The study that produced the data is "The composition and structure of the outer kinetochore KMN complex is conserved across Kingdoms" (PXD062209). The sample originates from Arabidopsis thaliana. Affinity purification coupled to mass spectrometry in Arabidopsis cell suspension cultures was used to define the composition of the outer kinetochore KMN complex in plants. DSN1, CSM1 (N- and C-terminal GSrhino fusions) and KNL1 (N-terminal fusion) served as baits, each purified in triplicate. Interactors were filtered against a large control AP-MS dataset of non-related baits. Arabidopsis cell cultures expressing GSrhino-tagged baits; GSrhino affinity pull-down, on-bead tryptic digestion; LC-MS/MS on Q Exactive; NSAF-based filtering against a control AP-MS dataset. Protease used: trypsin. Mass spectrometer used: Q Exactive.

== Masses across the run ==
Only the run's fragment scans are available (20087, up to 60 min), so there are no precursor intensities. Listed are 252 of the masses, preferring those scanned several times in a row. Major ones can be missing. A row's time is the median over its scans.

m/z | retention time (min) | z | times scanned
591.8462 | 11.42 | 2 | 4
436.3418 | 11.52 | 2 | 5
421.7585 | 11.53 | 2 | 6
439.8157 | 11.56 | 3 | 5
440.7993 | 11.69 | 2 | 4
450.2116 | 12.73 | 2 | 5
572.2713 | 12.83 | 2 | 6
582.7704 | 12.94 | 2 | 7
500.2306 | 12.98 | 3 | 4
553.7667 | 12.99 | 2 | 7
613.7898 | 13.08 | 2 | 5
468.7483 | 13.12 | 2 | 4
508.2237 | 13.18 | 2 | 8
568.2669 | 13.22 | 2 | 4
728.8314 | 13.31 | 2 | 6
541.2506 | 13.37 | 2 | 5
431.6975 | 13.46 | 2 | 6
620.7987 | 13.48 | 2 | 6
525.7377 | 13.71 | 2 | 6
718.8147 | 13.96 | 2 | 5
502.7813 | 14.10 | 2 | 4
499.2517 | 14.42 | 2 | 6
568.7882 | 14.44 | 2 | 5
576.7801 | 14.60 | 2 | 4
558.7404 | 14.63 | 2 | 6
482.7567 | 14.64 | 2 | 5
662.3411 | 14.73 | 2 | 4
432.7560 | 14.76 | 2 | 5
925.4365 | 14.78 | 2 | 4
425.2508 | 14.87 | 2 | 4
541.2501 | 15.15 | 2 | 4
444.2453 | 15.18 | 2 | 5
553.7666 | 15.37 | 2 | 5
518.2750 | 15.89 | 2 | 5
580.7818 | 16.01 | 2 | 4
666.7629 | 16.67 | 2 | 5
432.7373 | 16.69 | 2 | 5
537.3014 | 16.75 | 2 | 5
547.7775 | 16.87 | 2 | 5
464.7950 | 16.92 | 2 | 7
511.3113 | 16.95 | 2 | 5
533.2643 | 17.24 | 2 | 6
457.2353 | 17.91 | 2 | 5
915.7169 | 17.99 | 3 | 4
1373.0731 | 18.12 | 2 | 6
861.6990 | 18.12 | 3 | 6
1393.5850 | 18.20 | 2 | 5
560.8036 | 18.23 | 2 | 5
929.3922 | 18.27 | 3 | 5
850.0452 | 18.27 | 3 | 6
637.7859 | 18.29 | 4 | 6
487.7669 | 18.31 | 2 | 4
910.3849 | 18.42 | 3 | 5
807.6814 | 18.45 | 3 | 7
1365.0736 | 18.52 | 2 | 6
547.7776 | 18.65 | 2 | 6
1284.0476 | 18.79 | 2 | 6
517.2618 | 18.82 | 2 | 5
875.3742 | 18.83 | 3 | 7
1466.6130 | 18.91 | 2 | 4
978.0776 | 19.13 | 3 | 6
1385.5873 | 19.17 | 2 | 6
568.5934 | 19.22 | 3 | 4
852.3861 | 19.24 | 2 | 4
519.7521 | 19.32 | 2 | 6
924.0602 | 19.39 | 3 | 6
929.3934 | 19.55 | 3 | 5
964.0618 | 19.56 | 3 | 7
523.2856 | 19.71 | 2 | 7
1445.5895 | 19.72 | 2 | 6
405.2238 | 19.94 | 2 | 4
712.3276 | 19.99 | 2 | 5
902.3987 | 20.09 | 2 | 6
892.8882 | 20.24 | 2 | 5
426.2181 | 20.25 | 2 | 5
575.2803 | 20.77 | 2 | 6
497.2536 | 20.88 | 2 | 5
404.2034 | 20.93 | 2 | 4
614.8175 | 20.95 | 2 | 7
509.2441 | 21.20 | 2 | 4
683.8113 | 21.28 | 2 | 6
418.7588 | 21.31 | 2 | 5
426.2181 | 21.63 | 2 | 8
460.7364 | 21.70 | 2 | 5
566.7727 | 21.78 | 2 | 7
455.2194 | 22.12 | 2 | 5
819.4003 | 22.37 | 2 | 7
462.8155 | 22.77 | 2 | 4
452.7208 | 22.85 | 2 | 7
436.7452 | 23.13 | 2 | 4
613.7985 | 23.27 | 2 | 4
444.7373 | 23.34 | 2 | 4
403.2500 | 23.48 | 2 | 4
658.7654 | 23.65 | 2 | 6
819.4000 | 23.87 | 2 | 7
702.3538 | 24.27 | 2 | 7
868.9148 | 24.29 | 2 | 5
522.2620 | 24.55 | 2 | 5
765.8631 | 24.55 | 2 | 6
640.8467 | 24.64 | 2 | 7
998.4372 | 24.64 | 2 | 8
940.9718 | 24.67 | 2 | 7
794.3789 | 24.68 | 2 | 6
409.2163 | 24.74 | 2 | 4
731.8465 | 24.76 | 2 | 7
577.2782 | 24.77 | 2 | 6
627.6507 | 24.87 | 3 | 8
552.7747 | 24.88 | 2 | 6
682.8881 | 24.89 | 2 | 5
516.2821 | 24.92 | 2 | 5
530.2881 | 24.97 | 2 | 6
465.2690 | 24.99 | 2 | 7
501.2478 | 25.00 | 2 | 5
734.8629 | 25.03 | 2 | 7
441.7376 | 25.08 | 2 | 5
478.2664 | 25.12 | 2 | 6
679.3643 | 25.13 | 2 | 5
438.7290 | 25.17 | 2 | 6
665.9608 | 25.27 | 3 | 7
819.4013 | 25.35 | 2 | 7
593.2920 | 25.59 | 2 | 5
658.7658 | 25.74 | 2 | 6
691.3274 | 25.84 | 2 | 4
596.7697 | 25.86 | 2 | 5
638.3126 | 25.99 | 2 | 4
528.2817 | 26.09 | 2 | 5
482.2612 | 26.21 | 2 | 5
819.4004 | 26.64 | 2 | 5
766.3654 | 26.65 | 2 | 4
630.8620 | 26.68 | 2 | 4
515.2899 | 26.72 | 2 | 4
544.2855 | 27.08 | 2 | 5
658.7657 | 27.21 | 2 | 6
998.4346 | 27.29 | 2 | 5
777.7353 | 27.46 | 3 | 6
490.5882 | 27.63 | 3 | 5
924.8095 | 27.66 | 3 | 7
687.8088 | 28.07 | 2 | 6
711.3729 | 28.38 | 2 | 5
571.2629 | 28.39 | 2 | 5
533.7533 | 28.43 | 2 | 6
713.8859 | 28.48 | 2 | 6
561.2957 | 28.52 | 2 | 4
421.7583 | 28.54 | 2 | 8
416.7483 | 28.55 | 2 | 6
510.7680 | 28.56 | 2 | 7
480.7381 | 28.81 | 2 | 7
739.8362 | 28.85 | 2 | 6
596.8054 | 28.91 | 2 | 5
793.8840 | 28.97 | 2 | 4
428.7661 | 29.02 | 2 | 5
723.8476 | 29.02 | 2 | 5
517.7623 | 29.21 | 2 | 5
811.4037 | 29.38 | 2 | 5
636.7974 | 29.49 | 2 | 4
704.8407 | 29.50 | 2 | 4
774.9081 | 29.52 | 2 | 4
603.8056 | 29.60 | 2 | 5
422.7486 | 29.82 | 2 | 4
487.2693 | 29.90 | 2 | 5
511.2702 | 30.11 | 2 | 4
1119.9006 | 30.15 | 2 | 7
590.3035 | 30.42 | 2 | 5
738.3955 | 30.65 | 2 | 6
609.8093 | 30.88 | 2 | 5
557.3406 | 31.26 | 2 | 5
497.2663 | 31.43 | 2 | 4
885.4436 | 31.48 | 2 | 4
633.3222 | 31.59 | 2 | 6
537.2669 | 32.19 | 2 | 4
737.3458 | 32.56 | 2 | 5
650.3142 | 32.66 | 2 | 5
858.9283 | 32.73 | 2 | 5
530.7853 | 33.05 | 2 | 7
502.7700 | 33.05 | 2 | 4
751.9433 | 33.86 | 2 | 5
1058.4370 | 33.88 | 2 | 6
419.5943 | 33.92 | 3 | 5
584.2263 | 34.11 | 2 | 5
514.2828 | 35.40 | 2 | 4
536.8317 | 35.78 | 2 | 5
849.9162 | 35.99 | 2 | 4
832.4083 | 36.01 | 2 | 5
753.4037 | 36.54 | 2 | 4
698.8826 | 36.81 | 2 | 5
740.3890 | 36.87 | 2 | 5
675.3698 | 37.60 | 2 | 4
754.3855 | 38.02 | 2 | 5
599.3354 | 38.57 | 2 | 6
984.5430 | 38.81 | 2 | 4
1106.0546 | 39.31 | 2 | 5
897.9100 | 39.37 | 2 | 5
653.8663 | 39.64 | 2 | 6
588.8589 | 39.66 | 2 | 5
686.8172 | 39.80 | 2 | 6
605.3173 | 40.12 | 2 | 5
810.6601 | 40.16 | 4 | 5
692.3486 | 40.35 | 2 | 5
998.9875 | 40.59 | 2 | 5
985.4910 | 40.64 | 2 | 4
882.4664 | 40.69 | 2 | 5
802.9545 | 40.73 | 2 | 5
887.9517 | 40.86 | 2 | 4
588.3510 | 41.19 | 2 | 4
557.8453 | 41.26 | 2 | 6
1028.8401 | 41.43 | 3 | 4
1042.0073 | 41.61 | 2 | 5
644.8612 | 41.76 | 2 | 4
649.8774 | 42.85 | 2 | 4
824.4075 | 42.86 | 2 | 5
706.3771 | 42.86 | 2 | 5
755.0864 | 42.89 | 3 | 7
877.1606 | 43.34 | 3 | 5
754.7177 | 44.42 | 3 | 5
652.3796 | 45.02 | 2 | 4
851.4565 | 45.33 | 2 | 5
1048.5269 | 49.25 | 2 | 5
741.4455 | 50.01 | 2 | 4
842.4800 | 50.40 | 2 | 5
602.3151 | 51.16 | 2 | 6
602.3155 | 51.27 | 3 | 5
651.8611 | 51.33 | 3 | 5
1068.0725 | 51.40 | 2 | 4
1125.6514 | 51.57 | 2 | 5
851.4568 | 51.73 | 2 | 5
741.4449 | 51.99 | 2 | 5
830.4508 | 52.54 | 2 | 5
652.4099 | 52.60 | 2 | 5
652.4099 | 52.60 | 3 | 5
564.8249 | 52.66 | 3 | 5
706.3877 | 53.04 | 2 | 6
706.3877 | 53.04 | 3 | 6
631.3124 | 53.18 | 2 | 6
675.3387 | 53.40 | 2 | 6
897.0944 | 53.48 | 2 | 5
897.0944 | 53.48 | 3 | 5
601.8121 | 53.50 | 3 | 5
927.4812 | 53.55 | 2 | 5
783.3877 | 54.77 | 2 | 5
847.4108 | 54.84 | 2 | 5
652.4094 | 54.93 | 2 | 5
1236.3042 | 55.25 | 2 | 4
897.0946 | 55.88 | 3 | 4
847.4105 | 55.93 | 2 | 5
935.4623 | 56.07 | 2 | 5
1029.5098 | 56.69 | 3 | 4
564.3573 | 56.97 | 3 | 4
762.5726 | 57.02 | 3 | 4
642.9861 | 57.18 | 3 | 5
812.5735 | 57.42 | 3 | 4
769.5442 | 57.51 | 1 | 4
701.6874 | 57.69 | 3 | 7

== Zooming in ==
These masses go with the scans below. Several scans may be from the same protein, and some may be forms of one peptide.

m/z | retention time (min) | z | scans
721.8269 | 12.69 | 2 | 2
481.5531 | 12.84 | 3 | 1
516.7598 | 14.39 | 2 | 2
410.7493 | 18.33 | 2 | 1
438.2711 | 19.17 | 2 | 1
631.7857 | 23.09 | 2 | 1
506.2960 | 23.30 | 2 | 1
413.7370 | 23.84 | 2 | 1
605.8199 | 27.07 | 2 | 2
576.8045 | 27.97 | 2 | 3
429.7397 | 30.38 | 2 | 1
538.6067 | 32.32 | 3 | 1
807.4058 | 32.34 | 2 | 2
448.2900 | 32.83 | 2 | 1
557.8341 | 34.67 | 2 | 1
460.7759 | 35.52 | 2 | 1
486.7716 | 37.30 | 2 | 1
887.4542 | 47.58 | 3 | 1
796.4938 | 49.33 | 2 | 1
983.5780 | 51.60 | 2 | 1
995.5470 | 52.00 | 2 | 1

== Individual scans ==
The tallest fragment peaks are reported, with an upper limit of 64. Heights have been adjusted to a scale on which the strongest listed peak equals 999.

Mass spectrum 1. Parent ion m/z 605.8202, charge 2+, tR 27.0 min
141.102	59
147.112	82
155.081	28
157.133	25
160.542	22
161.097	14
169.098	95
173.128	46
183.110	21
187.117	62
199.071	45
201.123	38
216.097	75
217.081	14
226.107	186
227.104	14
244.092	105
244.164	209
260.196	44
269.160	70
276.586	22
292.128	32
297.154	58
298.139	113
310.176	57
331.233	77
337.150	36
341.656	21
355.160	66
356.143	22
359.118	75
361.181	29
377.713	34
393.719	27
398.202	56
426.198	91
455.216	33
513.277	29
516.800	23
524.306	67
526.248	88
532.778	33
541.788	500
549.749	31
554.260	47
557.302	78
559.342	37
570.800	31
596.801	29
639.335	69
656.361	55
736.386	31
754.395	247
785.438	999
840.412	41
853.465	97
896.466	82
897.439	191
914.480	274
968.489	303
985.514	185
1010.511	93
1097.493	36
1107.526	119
Interpreted peaks: y1 +K 147.112, y2 +I 260.196, y3 +A 331.233, y5 +EV 559.342, y7 +PE 785.438, y8 +E 914.480, y9 +A 985.514, y10 2+ +P 541.788, b4 297.154, b5 +E 426.198, y8-H2O 896.466, y9-NH3 968.489, y10-H2O 2+ 532.778, a4 269.160, a5 398.202, PA-CO internal 141.102, GP internal 155.081, PA internal 169.098, EP internal 227.104, PAE internal 298.139, GPAE internal 355.160, EPE internal 356.143, PEEV internal 455.216, PEEVA internal 526.248, PEEVAI internal 639.335
Peptide candidates:
* AGPAEPEEVAIK: 99%
Likely co-fragmented peptide: NEDVTETLYK/2 at m/z 606.29, with b2 244.092, y2 310.176, b3 359.118, y4 524.306, y6 754.395, y7 853.465

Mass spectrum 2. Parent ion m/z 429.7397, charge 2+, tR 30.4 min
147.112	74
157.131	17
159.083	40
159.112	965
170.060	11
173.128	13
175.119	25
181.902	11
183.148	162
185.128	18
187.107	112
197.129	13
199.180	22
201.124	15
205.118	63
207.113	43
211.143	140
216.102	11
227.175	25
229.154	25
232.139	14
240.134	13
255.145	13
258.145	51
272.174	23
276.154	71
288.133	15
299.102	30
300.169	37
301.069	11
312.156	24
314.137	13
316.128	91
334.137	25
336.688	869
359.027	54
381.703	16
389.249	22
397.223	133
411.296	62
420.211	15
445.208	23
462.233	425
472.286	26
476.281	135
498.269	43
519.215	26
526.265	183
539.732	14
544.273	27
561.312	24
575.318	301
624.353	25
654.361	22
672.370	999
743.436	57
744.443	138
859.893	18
Interpreted peaks: y1 +K 147.112, y2 +E 276.154, y3 +W 462.233, y4 +L 575.318, y5 +P 672.370, y5 2+ 336.688, b2 +SV 187.107, y2-H2O 258.145, y3-NH3 445.208, y5-H2O 654.361, a2 159.112, PL-CO internal 183.148, VP internal 197.129, PL internal 211.143, LW-CO internal 272.174, WE-CO internal 288.133, LW internal 300.169, WE internal 316.128, PLW internal 397.223, PLWE internal 526.265
Peptide candidates:
* SVPLWEK: 90%

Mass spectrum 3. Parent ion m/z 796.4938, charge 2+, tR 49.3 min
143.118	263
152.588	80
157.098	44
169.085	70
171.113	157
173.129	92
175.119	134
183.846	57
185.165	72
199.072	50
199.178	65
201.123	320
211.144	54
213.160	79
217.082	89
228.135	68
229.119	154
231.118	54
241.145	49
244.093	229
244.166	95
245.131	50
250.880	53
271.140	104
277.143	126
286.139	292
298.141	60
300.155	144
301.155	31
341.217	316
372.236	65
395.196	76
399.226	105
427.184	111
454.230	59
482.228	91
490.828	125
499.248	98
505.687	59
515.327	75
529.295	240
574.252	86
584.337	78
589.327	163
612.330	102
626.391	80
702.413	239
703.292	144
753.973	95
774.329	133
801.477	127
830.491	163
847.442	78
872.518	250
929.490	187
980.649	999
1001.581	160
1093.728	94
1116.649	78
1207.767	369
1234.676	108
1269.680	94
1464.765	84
Interpreted peaks: y9 980.649, y9 2+ 490.828, y10 +L 1093.728, y11 +N 1207.767, b2 +DI 229.119, b3 +G 286.139, b5 +VN 499.248, b6 +L 612.330, b5-NH3 482.228, a2 201.123, a6 584.337, GVN internal 271.140, LLN internal 341.217
Peptide candidates:
* DIGVNLPILLNAIVK: 90%

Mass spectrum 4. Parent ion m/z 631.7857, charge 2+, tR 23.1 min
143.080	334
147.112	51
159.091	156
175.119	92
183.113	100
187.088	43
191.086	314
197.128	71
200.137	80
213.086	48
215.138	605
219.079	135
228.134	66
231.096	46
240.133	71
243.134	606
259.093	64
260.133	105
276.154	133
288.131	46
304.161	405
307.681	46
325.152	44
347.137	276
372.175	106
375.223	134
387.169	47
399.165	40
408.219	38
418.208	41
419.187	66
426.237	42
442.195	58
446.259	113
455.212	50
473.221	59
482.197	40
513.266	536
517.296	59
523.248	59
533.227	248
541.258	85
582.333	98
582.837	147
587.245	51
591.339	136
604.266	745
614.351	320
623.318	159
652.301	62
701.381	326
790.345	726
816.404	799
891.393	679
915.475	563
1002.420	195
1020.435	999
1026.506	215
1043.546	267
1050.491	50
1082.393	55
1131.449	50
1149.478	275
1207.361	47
Interpreted peaks: y1 +R 175.119, y2 +E 304.161, y3 +D 419.187, y4 +N 533.227, y5 +A 604.266, y6 +W 790.345, y7 +T 891.393, y8 +E 1020.435, y9 +E 1149.478, b2 +LE 243.134, b3 +E 372.175, b4 +T 473.221, y5-NH3 587.245, y8-H2O 1002.420, b4-H2O 455.212, a2 215.138, ET-H2O internal 213.086, ET internal 231.096, EE internal 259.093, TW internal 288.131, immonium W 159.091
Peptide candidates:
* LEETWANDER: 99%

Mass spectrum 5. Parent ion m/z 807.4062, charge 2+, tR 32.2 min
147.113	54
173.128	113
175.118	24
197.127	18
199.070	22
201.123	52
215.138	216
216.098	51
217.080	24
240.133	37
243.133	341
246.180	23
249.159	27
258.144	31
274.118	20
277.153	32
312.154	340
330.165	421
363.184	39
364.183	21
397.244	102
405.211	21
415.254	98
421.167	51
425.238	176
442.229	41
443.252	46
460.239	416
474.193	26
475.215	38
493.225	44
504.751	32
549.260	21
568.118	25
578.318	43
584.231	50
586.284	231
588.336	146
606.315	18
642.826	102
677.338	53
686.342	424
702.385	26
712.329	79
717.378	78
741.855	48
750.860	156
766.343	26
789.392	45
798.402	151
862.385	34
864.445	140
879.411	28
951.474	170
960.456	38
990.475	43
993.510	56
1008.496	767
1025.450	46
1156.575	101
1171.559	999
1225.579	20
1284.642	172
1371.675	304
Interpreted peaks: y1 +K 147.113, y3 +SE 363.184, y4 +P 460.239, y5 +K 588.336, y6 +E 717.378, y7 +F 864.445, y8 +S 951.474, y9 +G 1008.496, y9 2+ 504.751, y10 +Y 1171.559, y10 2+ 586.284, y11 +I 1284.642, y11 2+ 642.826, y12 +S 1371.675, y12 2+ 686.342, y13 2+ +E 750.860, b2 +LE 243.133, b3 +S 330.165, b4 +I 443.252, b5 +Y 606.315, y2-H2O 258.144, y4-H2O 442.229, y12-H2O 2+ 677.338, y13-H2O 2+ 741.855, b3-H2O 312.154, b4-H2O 425.238, a2 215.138, a4 415.254, a5 578.318, prec-H2O 2+ 798.402, SI-CO internal 173.128, ES-H2O internal 199.070, SI internal 201.123, ES internal 217.080, IY-CO internal 249.159, IY internal 277.153, SIY internal 364.183, FEK internal 405.211, ESIY internal 493.225
Peptide candidates:
* LESIYGSFEKPSEK: 99%

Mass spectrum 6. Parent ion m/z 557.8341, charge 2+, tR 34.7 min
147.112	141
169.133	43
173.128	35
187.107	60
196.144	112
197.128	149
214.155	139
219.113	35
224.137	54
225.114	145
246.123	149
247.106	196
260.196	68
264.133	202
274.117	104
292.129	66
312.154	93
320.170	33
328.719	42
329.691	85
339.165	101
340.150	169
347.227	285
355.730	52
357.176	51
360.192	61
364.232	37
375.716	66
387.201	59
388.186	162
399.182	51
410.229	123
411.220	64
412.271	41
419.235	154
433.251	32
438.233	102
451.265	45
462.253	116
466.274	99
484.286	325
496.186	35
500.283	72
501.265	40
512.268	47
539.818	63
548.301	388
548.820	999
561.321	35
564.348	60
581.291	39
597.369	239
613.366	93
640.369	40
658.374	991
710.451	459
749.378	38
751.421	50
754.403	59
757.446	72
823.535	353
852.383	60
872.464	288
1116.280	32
Interpreted peaks: y1 +K 147.112, y2 +L 260.196, y3 +S 347.227, y4 +H 484.286, y5 +L 597.369, y6 +L 710.451, y6 2+ 355.730, y7 +I 823.535, y7 2+ 412.271, b2 +QY 292.129, y4-H2O 466.274, b2-H2O 274.117, b3-H2O 387.201, b3-NH3 388.186, b4-H2O 500.283, b4-NH3 501.265, b5-H2O 613.366, b6-H2O 2+ 375.716, b7-H2O 2+ 419.235, a2 264.133, LLH internal 364.232, LLHS internal 451.265
Peptide candidates:
* QYILLHSLK: 99%
Likely co-fragmented peptide: QLDVPVDSLK/2 at m/z 557.31, with b3 357.176, y4 462.253, y5 561.321, y6 658.374, y7 757.446, y8 872.464

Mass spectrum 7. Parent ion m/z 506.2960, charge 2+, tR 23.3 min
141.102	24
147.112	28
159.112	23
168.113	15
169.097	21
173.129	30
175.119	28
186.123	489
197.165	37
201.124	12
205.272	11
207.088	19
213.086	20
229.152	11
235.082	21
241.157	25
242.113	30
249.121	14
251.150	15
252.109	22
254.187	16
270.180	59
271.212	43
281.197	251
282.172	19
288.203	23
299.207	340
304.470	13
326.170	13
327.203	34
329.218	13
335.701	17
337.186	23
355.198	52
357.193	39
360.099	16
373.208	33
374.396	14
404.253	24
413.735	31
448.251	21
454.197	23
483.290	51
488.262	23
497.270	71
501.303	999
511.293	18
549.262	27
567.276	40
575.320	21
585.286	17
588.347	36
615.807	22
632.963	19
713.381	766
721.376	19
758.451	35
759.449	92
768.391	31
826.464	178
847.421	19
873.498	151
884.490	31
Interpreted peaks: y1 +K 147.112, y4 +GSL 404.253, y5 +P 501.303, y7 +PD 713.381, y7 2+ 357.193, y8 +I 826.464, y8 2+ 413.735, b2 +GK 186.123, b3 +I 299.207, b5 +PD 511.293, y3-H2O 329.218, y5-H2O 483.290, b2-H2O 168.113, b2-NH3 169.097, b3-H2O 281.197, a3 271.212, SL-CO internal 173.129, SL internal 201.124, PD internal 213.086, PGS internal 242.113, IPD internal 326.170, PGSL internal 355.198, PDPGSL internal 567.276
Peptide candidates:
* GKIPDPGSLK: 98%

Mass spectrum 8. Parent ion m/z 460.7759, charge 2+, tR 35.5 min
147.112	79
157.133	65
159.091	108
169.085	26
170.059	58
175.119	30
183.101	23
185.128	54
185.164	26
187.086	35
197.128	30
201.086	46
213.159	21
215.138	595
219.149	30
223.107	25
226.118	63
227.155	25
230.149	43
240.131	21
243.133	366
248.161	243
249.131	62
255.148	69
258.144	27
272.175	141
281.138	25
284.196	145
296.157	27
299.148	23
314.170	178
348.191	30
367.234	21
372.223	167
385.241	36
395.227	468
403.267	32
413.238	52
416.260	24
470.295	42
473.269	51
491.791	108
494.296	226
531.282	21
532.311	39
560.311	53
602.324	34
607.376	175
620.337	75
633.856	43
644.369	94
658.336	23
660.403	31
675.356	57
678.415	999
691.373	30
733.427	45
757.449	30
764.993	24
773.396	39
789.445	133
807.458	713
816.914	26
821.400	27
Interpreted peaks: y1 +K 147.112, y2 +T 248.161, y3 +F 395.227, y4 +V 494.296, y5 +L 607.376, y6 +A 678.415, y7 +E 807.458, b2 +IE 243.133, b3 +A 314.170, y2-H2O 230.149, y6-H2O 660.403, y7-H2O 789.445, b3-H2O 296.157, a2 215.138, AL-CO internal 157.133, AL internal 185.128, LV-CO internal 185.164, EA internal 201.086, LV internal 213.159, ALV internal 284.196, VFT internal 348.191, EALV internal 413.238
Peptide candidates:
* IEALVFTK: 99%
Likely co-fragmented peptide: WIFTPQK/2 at m/z 460.26, with y3 372.223, y4 473.269, y5 620.337, y6 733.427, b6 773.396

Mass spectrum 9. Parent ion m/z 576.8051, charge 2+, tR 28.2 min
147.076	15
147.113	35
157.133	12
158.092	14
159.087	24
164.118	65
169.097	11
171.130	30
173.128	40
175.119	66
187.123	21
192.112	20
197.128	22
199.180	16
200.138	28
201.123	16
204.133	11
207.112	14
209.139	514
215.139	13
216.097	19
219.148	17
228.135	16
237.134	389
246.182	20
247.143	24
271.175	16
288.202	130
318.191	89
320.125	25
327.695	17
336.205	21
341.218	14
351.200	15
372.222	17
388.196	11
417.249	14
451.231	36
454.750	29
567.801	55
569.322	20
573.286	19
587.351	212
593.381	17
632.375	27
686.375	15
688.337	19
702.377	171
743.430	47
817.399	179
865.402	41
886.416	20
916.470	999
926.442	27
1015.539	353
Interpreted peaks: y1 +R 175.119, y2 +L 288.202, y3 +E 417.249, y5 +GL 587.351, y6 +D 702.377, y7 +D 817.399, y8 +V 916.470, y9 +V 1015.539, b2 +HV 237.134, b3 +V 336.205, b4 +D 451.231, b8 865.402, y1-NH3 158.092, y2-NH3 271.175, b3-H2O 318.191, a2 209.139, prec-H2O 2+ 567.801
Peptide candidates:
* HVVDDGLELR: 99%

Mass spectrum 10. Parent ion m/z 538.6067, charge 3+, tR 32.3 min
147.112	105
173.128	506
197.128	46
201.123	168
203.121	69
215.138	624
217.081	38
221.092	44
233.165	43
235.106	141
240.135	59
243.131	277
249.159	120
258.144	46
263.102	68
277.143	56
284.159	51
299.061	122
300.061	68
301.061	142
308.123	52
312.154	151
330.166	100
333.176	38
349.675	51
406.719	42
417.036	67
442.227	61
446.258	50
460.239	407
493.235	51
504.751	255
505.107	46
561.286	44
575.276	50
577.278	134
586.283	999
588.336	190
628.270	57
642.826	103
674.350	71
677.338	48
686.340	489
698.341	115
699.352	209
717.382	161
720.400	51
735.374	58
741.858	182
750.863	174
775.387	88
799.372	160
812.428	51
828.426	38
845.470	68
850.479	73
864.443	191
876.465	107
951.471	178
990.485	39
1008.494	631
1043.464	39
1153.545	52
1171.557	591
Same neutral mass as scan 5, in a different charge state and at about the same time. The peaks in common include scan 5's y8, y9, y9 2+, y10, y10 2+, y11 2+, y12 2+ and y13 2+.
Interpreted peaks: y1 +K 147.112, y4 +PSE 460.239, y5 +K 588.336, y6 +E 717.382, y7 +F 864.443, y8 +S 951.471, y9 +G 1008.494, y9 2+ 504.751, y10 +Y 1171.557, y10 2+ 586.283, y11 2+ +I 642.826, y12 2+ +S 686.340, y13 2+ +E 750.863, b2 +LE 243.131, b3 +S 330.166, y2-H2O 258.144, y4-H2O 442.227, y9-H2O 990.485, y10-H2O 1153.545, y10-H2O 2+ 577.278, y12-H2O 2+ 677.338, y13-H2O 2+ 741.858, b3-H2O 312.154, a2 215.138, SI-CO internal 173.128, SI internal 201.123, ES internal 217.081, YG internal 221.092, SF internal 235.106, YGS internal 308.123
Peptide candidates:
* LESIYGSFEKPSEK: 99%
Likely co-fragmented peptide: DFIHDIGEK/2 at m/z 537.27, with b2 263.102, y3 333.176, y4 446.258, y5 561.286, b5 628.270, y6 698.341

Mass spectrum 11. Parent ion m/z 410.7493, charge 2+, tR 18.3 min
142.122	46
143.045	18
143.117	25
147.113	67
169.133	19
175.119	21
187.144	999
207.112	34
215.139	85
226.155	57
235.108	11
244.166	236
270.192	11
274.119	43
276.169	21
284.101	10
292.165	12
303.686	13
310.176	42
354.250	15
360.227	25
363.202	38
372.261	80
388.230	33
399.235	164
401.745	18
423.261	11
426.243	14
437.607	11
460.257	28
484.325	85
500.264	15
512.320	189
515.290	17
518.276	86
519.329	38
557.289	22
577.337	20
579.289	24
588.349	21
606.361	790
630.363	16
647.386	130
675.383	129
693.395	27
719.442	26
Interpreted peaks: y1 +K 147.113, y2 +P 244.166, y3 +K 372.261, y4 +F 519.329, y5 +S 606.361, y5 2+ 303.686, y6 +I 719.442, y6 2+ 360.227, b2 +TI 215.139, b5 +SFK 577.337, y2-H2O 226.155, y3-H2O 354.250, y5-H2O 588.349, a2 187.144, prec-H2O 2+ 401.745, SF-CO internal 207.112, SF internal 235.108, FK internal 276.169, SFK internal 363.202, SFKP internal 460.257
Peptide candidates:
* TISFKPK: 99%

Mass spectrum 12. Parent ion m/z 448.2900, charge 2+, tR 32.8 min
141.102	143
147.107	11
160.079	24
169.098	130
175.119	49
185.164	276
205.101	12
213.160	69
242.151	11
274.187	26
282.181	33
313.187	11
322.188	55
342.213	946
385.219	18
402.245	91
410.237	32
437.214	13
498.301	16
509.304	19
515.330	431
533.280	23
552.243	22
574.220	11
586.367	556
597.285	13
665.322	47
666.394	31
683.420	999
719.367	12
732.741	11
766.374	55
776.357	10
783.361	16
Interpreted peaks: y1 +R 175.119, y2 +V 274.187, y3 +Q 402.245, y4 +L 515.330, y5 +A 586.367, y6 +P 683.420, y6 2+ 342.213, b2 +LV 213.160, y3-NH3 385.219, y4-NH3 498.301, y6-NH3 666.394, a2 185.164, PA-CO internal 141.102, PA internal 169.098, LQ internal 242.151, PAL internal 282.181, ALQ internal 313.187, PALQ internal 410.237, PALQV internal 509.304
Peptide candidates:
* LVPALQVR: 99%

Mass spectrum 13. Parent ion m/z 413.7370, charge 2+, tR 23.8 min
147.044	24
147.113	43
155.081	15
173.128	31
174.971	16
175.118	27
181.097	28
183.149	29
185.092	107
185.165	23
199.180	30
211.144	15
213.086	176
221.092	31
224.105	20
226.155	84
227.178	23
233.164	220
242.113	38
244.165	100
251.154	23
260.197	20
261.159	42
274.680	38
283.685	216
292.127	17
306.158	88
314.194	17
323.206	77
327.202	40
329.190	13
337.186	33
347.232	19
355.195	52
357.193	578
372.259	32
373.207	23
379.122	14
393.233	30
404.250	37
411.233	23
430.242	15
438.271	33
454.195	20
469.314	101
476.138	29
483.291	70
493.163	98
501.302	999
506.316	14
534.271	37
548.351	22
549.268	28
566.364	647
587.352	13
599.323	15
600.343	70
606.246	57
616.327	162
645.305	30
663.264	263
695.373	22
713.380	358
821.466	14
Relative to scan 7, this peptide measures about 185.12 Da lighter. Shared peaks include that scan's y1, y4, y5, y7 and y7 2+.
Interpreted peaks: y1 +K 147.113, y2 +L 260.197, y3 +S 347.232, y4 +G 404.250, y5 +P 501.302, y5 2+ 251.154, y6 +D 616.327, y7 +P 713.380, y7 2+ 357.193, b2 +IP 211.144, y5-H2O 483.291, y7-H2O 695.373, b6-H2O 549.268, a2 183.149, PG internal 155.081, PD-CO internal 185.092, PD internal 213.086, PGS internal 242.113, PGSL internal 355.195, PDPGS internal 454.195
Peptide candidates:
* IPDPGSLK: 99%

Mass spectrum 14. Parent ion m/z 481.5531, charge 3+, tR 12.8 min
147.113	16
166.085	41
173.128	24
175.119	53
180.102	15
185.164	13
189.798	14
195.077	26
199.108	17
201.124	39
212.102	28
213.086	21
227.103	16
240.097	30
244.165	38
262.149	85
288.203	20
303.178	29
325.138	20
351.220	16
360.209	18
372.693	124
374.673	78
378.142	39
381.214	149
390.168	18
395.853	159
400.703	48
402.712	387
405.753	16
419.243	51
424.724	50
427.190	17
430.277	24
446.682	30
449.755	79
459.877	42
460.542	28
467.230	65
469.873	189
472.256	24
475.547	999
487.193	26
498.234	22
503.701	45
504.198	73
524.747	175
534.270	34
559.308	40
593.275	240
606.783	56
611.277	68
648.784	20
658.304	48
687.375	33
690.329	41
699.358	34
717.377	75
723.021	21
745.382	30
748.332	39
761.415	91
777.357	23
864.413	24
Interpreted peaks: y1 +R 175.119, y2 +I 288.203, y3 +M 419.243, y4 +D 534.270, y6 +NE 777.357, y7 2+ +R 467.230, y8 2+ +D 524.747, y9 2+ +H 593.275, y9 3+ 395.853, b2-H2O 240.097, b3-NH3 378.142, b5-NH3 2+ 325.138, b7-NH3 2+ 446.682, b8-H2O 2+ 503.701, b8-NH3 2+ 504.198, prec-H2O 3+ 475.547
Peptide candidates:
* QEHDRNEDMIR: 99%

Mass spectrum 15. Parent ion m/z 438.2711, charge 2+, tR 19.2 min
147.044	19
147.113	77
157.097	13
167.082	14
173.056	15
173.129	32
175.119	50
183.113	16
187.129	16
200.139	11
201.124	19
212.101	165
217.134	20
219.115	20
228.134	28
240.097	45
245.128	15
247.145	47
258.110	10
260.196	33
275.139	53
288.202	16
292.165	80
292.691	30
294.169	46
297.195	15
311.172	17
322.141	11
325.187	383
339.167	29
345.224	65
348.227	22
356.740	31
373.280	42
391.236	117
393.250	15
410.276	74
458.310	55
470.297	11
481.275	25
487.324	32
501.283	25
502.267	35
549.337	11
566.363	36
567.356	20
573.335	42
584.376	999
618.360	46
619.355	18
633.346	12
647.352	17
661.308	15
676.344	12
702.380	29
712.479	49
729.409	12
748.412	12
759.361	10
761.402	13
Interpreted peaks: y1 +K 147.113, y2 +I 260.196, y3 +L 373.280, y4 +N 487.324, y5 +P 584.376, y5 2+ 292.691, y6 +K 712.479, y6 2+ 356.740, b2 +YK 292.165, y4-NH3 470.297, y5-NH3 567.356, y6-NH3 2+ 348.227, b2-NH3 275.139, NL-CO internal 200.139, PN internal 212.101, NL internal 228.134, PNL internal 325.187
Peptide candidates:
* YKPNLIK: 99%

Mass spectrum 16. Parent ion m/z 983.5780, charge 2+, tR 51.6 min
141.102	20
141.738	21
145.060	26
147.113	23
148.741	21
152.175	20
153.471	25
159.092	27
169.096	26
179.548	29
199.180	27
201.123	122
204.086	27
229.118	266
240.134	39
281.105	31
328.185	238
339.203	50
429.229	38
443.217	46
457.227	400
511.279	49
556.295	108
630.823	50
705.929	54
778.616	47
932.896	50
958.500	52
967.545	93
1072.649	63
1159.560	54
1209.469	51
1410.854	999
Interpreted peaks: y1 +K 147.113, y10 1072.649, y14 1410.854, y14 2+ 705.929, b2 +DL 229.118, b3 +V 328.185, b4 +E 457.227, b5 +V 556.295, a2 201.123, PA-CO internal 141.102, PA internal 169.096, PAA internal 240.134, VPAA internal 339.203
Peptide candidates:
* DLVEVPAAVLSSLEVILAK: 90%

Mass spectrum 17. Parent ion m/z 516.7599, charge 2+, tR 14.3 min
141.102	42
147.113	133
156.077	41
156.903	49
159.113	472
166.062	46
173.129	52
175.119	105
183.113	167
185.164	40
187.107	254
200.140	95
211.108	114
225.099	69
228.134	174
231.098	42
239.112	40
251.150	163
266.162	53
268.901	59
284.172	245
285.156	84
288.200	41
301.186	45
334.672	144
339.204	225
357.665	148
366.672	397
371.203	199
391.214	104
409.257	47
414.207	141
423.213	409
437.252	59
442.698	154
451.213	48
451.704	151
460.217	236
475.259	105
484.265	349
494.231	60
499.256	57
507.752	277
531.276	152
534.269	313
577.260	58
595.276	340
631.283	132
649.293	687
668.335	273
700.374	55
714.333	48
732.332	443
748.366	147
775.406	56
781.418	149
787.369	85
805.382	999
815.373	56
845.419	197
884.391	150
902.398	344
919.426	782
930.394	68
Interpreted peaks: y1 +K 147.113, y2 +H 284.172, y3 +S 371.203, y4 +Y 534.269, y5 +D 649.293, y6 +V 748.366, y7 +G 805.382, y8 +N 919.426, y8 2+ 460.217, b2 +IN 228.134, b3 +G 285.156, b5 +VD 499.256, y2-H2O 266.162, y5-H2O 631.283, y7-H2O 787.369, y8-NH3 902.398, y8-H2O 2+ 451.213, y8-NH3 2+ 451.704, b2-NH3 211.108, a2 200.140, prec-H2O 2+ 507.752, SH internal 225.099
Peptide candidates:
* INGVDYSHK: 99%

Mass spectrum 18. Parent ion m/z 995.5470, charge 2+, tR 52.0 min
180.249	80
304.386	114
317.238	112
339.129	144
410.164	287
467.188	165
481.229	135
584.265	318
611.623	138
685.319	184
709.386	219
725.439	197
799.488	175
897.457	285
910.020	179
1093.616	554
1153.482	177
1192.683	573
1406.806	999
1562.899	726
Interpreted peaks: y6 709.386, y10 1093.616, y11 +V 1192.683, y13 +TL 1406.806, y15 +GV 1562.899, b7 584.265, b8 +T 685.319, b10 +LV 897.457, b4-H2O 339.129, b5-H2O 410.164, b6-H2O 467.188
Peptide candidates:
* DGPSAGVTLVTALVSLFSQK: 90%

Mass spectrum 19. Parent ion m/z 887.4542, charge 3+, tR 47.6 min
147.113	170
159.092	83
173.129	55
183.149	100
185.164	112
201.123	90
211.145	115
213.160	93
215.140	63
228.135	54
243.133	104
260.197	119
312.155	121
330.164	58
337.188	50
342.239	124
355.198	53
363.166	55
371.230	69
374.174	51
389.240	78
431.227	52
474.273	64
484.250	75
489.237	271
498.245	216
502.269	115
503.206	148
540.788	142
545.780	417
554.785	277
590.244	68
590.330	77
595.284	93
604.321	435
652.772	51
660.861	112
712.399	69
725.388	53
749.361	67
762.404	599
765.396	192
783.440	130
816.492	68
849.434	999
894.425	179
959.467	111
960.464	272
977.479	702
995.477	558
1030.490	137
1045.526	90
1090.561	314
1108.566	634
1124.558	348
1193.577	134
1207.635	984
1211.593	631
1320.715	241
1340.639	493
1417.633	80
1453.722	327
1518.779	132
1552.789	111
Interpreted peaks: y1 +K 147.113, y2 +I 260.197, y3 +E 389.240, y6 +PFE 762.404, y7 +S 849.434, y9 +FQ 1124.558, y10 +S 1211.593, y11 +E 1340.639, y12 +I 1453.722, y13 +V 1552.789, b6 595.284, b8 +GI 765.396, b9 +E 894.425, b10 +T 995.477, b10 2+ 498.245, b11 +I 1108.566, b11 2+ 554.785, b12 +V 1207.635, b12 2+ 604.321, b13 +I 1320.715, b13 2+ 660.861, b14 2+ +E 725.388, y3-H2O 371.230, y8-NH3 960.464, y10-H2O 1193.577, b10-H2O 2+ 489.237, b11-H2O 1090.561, b11-H2O 2+ 545.780, b15-H2O 1518.779, a2 201.123, IV-CO internal 185.164, IV internal 213.160, TI internal 215.140, IE internal 243.133, IES-H2O internal 312.155, IES internal 330.164, SFQ internal 363.166, PFE internal 374.174
Peptide candidates:
* DLSAHAGIETIVIESFQSPFEEIK: 99%

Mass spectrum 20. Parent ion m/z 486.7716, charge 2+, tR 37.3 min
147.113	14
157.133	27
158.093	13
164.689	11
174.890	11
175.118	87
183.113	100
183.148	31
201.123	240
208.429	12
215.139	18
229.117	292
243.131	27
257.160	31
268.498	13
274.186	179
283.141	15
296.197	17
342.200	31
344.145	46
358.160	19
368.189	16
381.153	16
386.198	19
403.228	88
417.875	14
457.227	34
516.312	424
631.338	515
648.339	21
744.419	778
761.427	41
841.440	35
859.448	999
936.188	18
Interpreted peaks: y1 +R 175.118, y2 +V 274.186, y3 +E 403.228, y4 +L 516.312, y5 +D 631.338, y6 +L 744.419, y7 +D 859.448, b2 +ID 229.117, b3 +L 342.200, b4 +D 457.227, y1-NH3 158.093, y2-NH3 257.160, y3-NH3 386.198, y7-H2O 841.440, a2 201.123, LE-CO internal 215.139, LE internal 243.131, DLD internal 344.145, DLE internal 358.160
Peptide candidates:
* IDLDLEVR: 99%

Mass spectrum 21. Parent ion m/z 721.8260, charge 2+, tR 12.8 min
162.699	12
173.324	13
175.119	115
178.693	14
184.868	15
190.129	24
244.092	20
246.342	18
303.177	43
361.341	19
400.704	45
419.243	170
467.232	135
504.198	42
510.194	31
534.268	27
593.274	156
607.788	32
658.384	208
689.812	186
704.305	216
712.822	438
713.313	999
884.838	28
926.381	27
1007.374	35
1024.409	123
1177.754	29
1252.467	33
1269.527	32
The same neutral mass as scan 14, at another charge and at about the same time. Recurring here: that scan's y1, y3, y4, y7 2+ and y9 2+.
Interpreted peaks: y1 +R 175.119, y3 +MI 419.243, y4 +D 534.268, y7 2+ +RNE 467.232, y9 2+ +HD 593.274, b4 510.194, b8 1024.409, b8-NH3 1007.374, b8-NH3 2+ 504.198, prec-H2O 2+ 712.822, prec-NH3 2+ 713.313, NE internal 244.092
Peptide candidates:
* QEHDRNEDMIR: 99%

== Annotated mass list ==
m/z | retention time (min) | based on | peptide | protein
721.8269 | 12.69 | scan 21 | QEHDRNEDMIR | CAND1
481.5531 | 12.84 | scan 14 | QEHDRNEDMIR | CAND1
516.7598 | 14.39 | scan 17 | INGVDYSHK | CAND1
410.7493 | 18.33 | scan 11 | TISFKPK | CAND1
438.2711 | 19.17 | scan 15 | YKPNLIK | CAND1
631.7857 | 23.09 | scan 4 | LEETWANDER | Serine/threonine-protein kinase PRP4 homolog (A0A5S9XH86)
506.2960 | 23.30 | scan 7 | GKIPDPGSLK | LEA14
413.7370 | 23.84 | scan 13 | IPDPGSLK | LEA14
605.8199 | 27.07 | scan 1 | AGPAEPEEVAIK | Serine/threonine-protein kinase PRP4 homolog (A0A5S9XH86)
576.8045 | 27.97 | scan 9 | HVVDDGLELR | CAND1
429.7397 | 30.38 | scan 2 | SVPLWEK | CAND1
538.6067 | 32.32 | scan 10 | LESIYGSFEKPSEK | RPL4A (or a close relative)
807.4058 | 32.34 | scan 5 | LESIYGSFEKPSEK | RPL4A (or a close relative)
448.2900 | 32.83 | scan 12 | LVPALQVR | CAND1
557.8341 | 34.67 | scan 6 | QYILLHSLK | CAND1
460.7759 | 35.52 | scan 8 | IEALVFTK | CAND1
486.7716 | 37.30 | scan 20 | IDLDLEVR | CAND1
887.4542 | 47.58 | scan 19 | DLSAHAGIETIVIESFQSPFEEIK | CAND1
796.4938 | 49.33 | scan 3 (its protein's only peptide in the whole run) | DIGVNLPILLNAIVK | Threonylcarbamoyladenosine tRNA methylthiotransferase (A0A7G2E6R5) (rests on one peptide)
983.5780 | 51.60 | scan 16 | DLVEVPAAVLSSLEVILAK | LON2
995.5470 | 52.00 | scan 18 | DGPSAGVTLVTALVSLFSQK | LON2

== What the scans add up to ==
- Scans 1 and 4: 2 peptides of Serine/threonine-protein kinase PRP4 homolog (C24_LOCUS13896, A0A5S9XH86). These scans cover residues 417-426 and 639-650 of its 935 residues.
- Scans 2, 6, 8, 9, 11, 12, 14, 15, 17, 19, 20 and 21: 11 peptides of Cullin-associated NEDD8-dissociated protein 1 (CAND1, Q8L5Y6). These scans cover residues 41-48, 488-495, 847-870, 903-911, 966-973, 1036-1042, 1073-1082, 1153-1159, 1165-1175, 1187-1195 and 1206-1212 of its 1219 residues.
- Scans 7 and 13: 2 peptides of Probable desiccation-related protein LEA14 (LEA14, O03983). These scans cover residues 74-83 of its 151 residues.
- Scans 16 and 18: 2 peptides of Lon protease homolog 2, peroxisomal (LON2, O64948). These scans cover residues 780-799 and 847-865 of its 888 residues.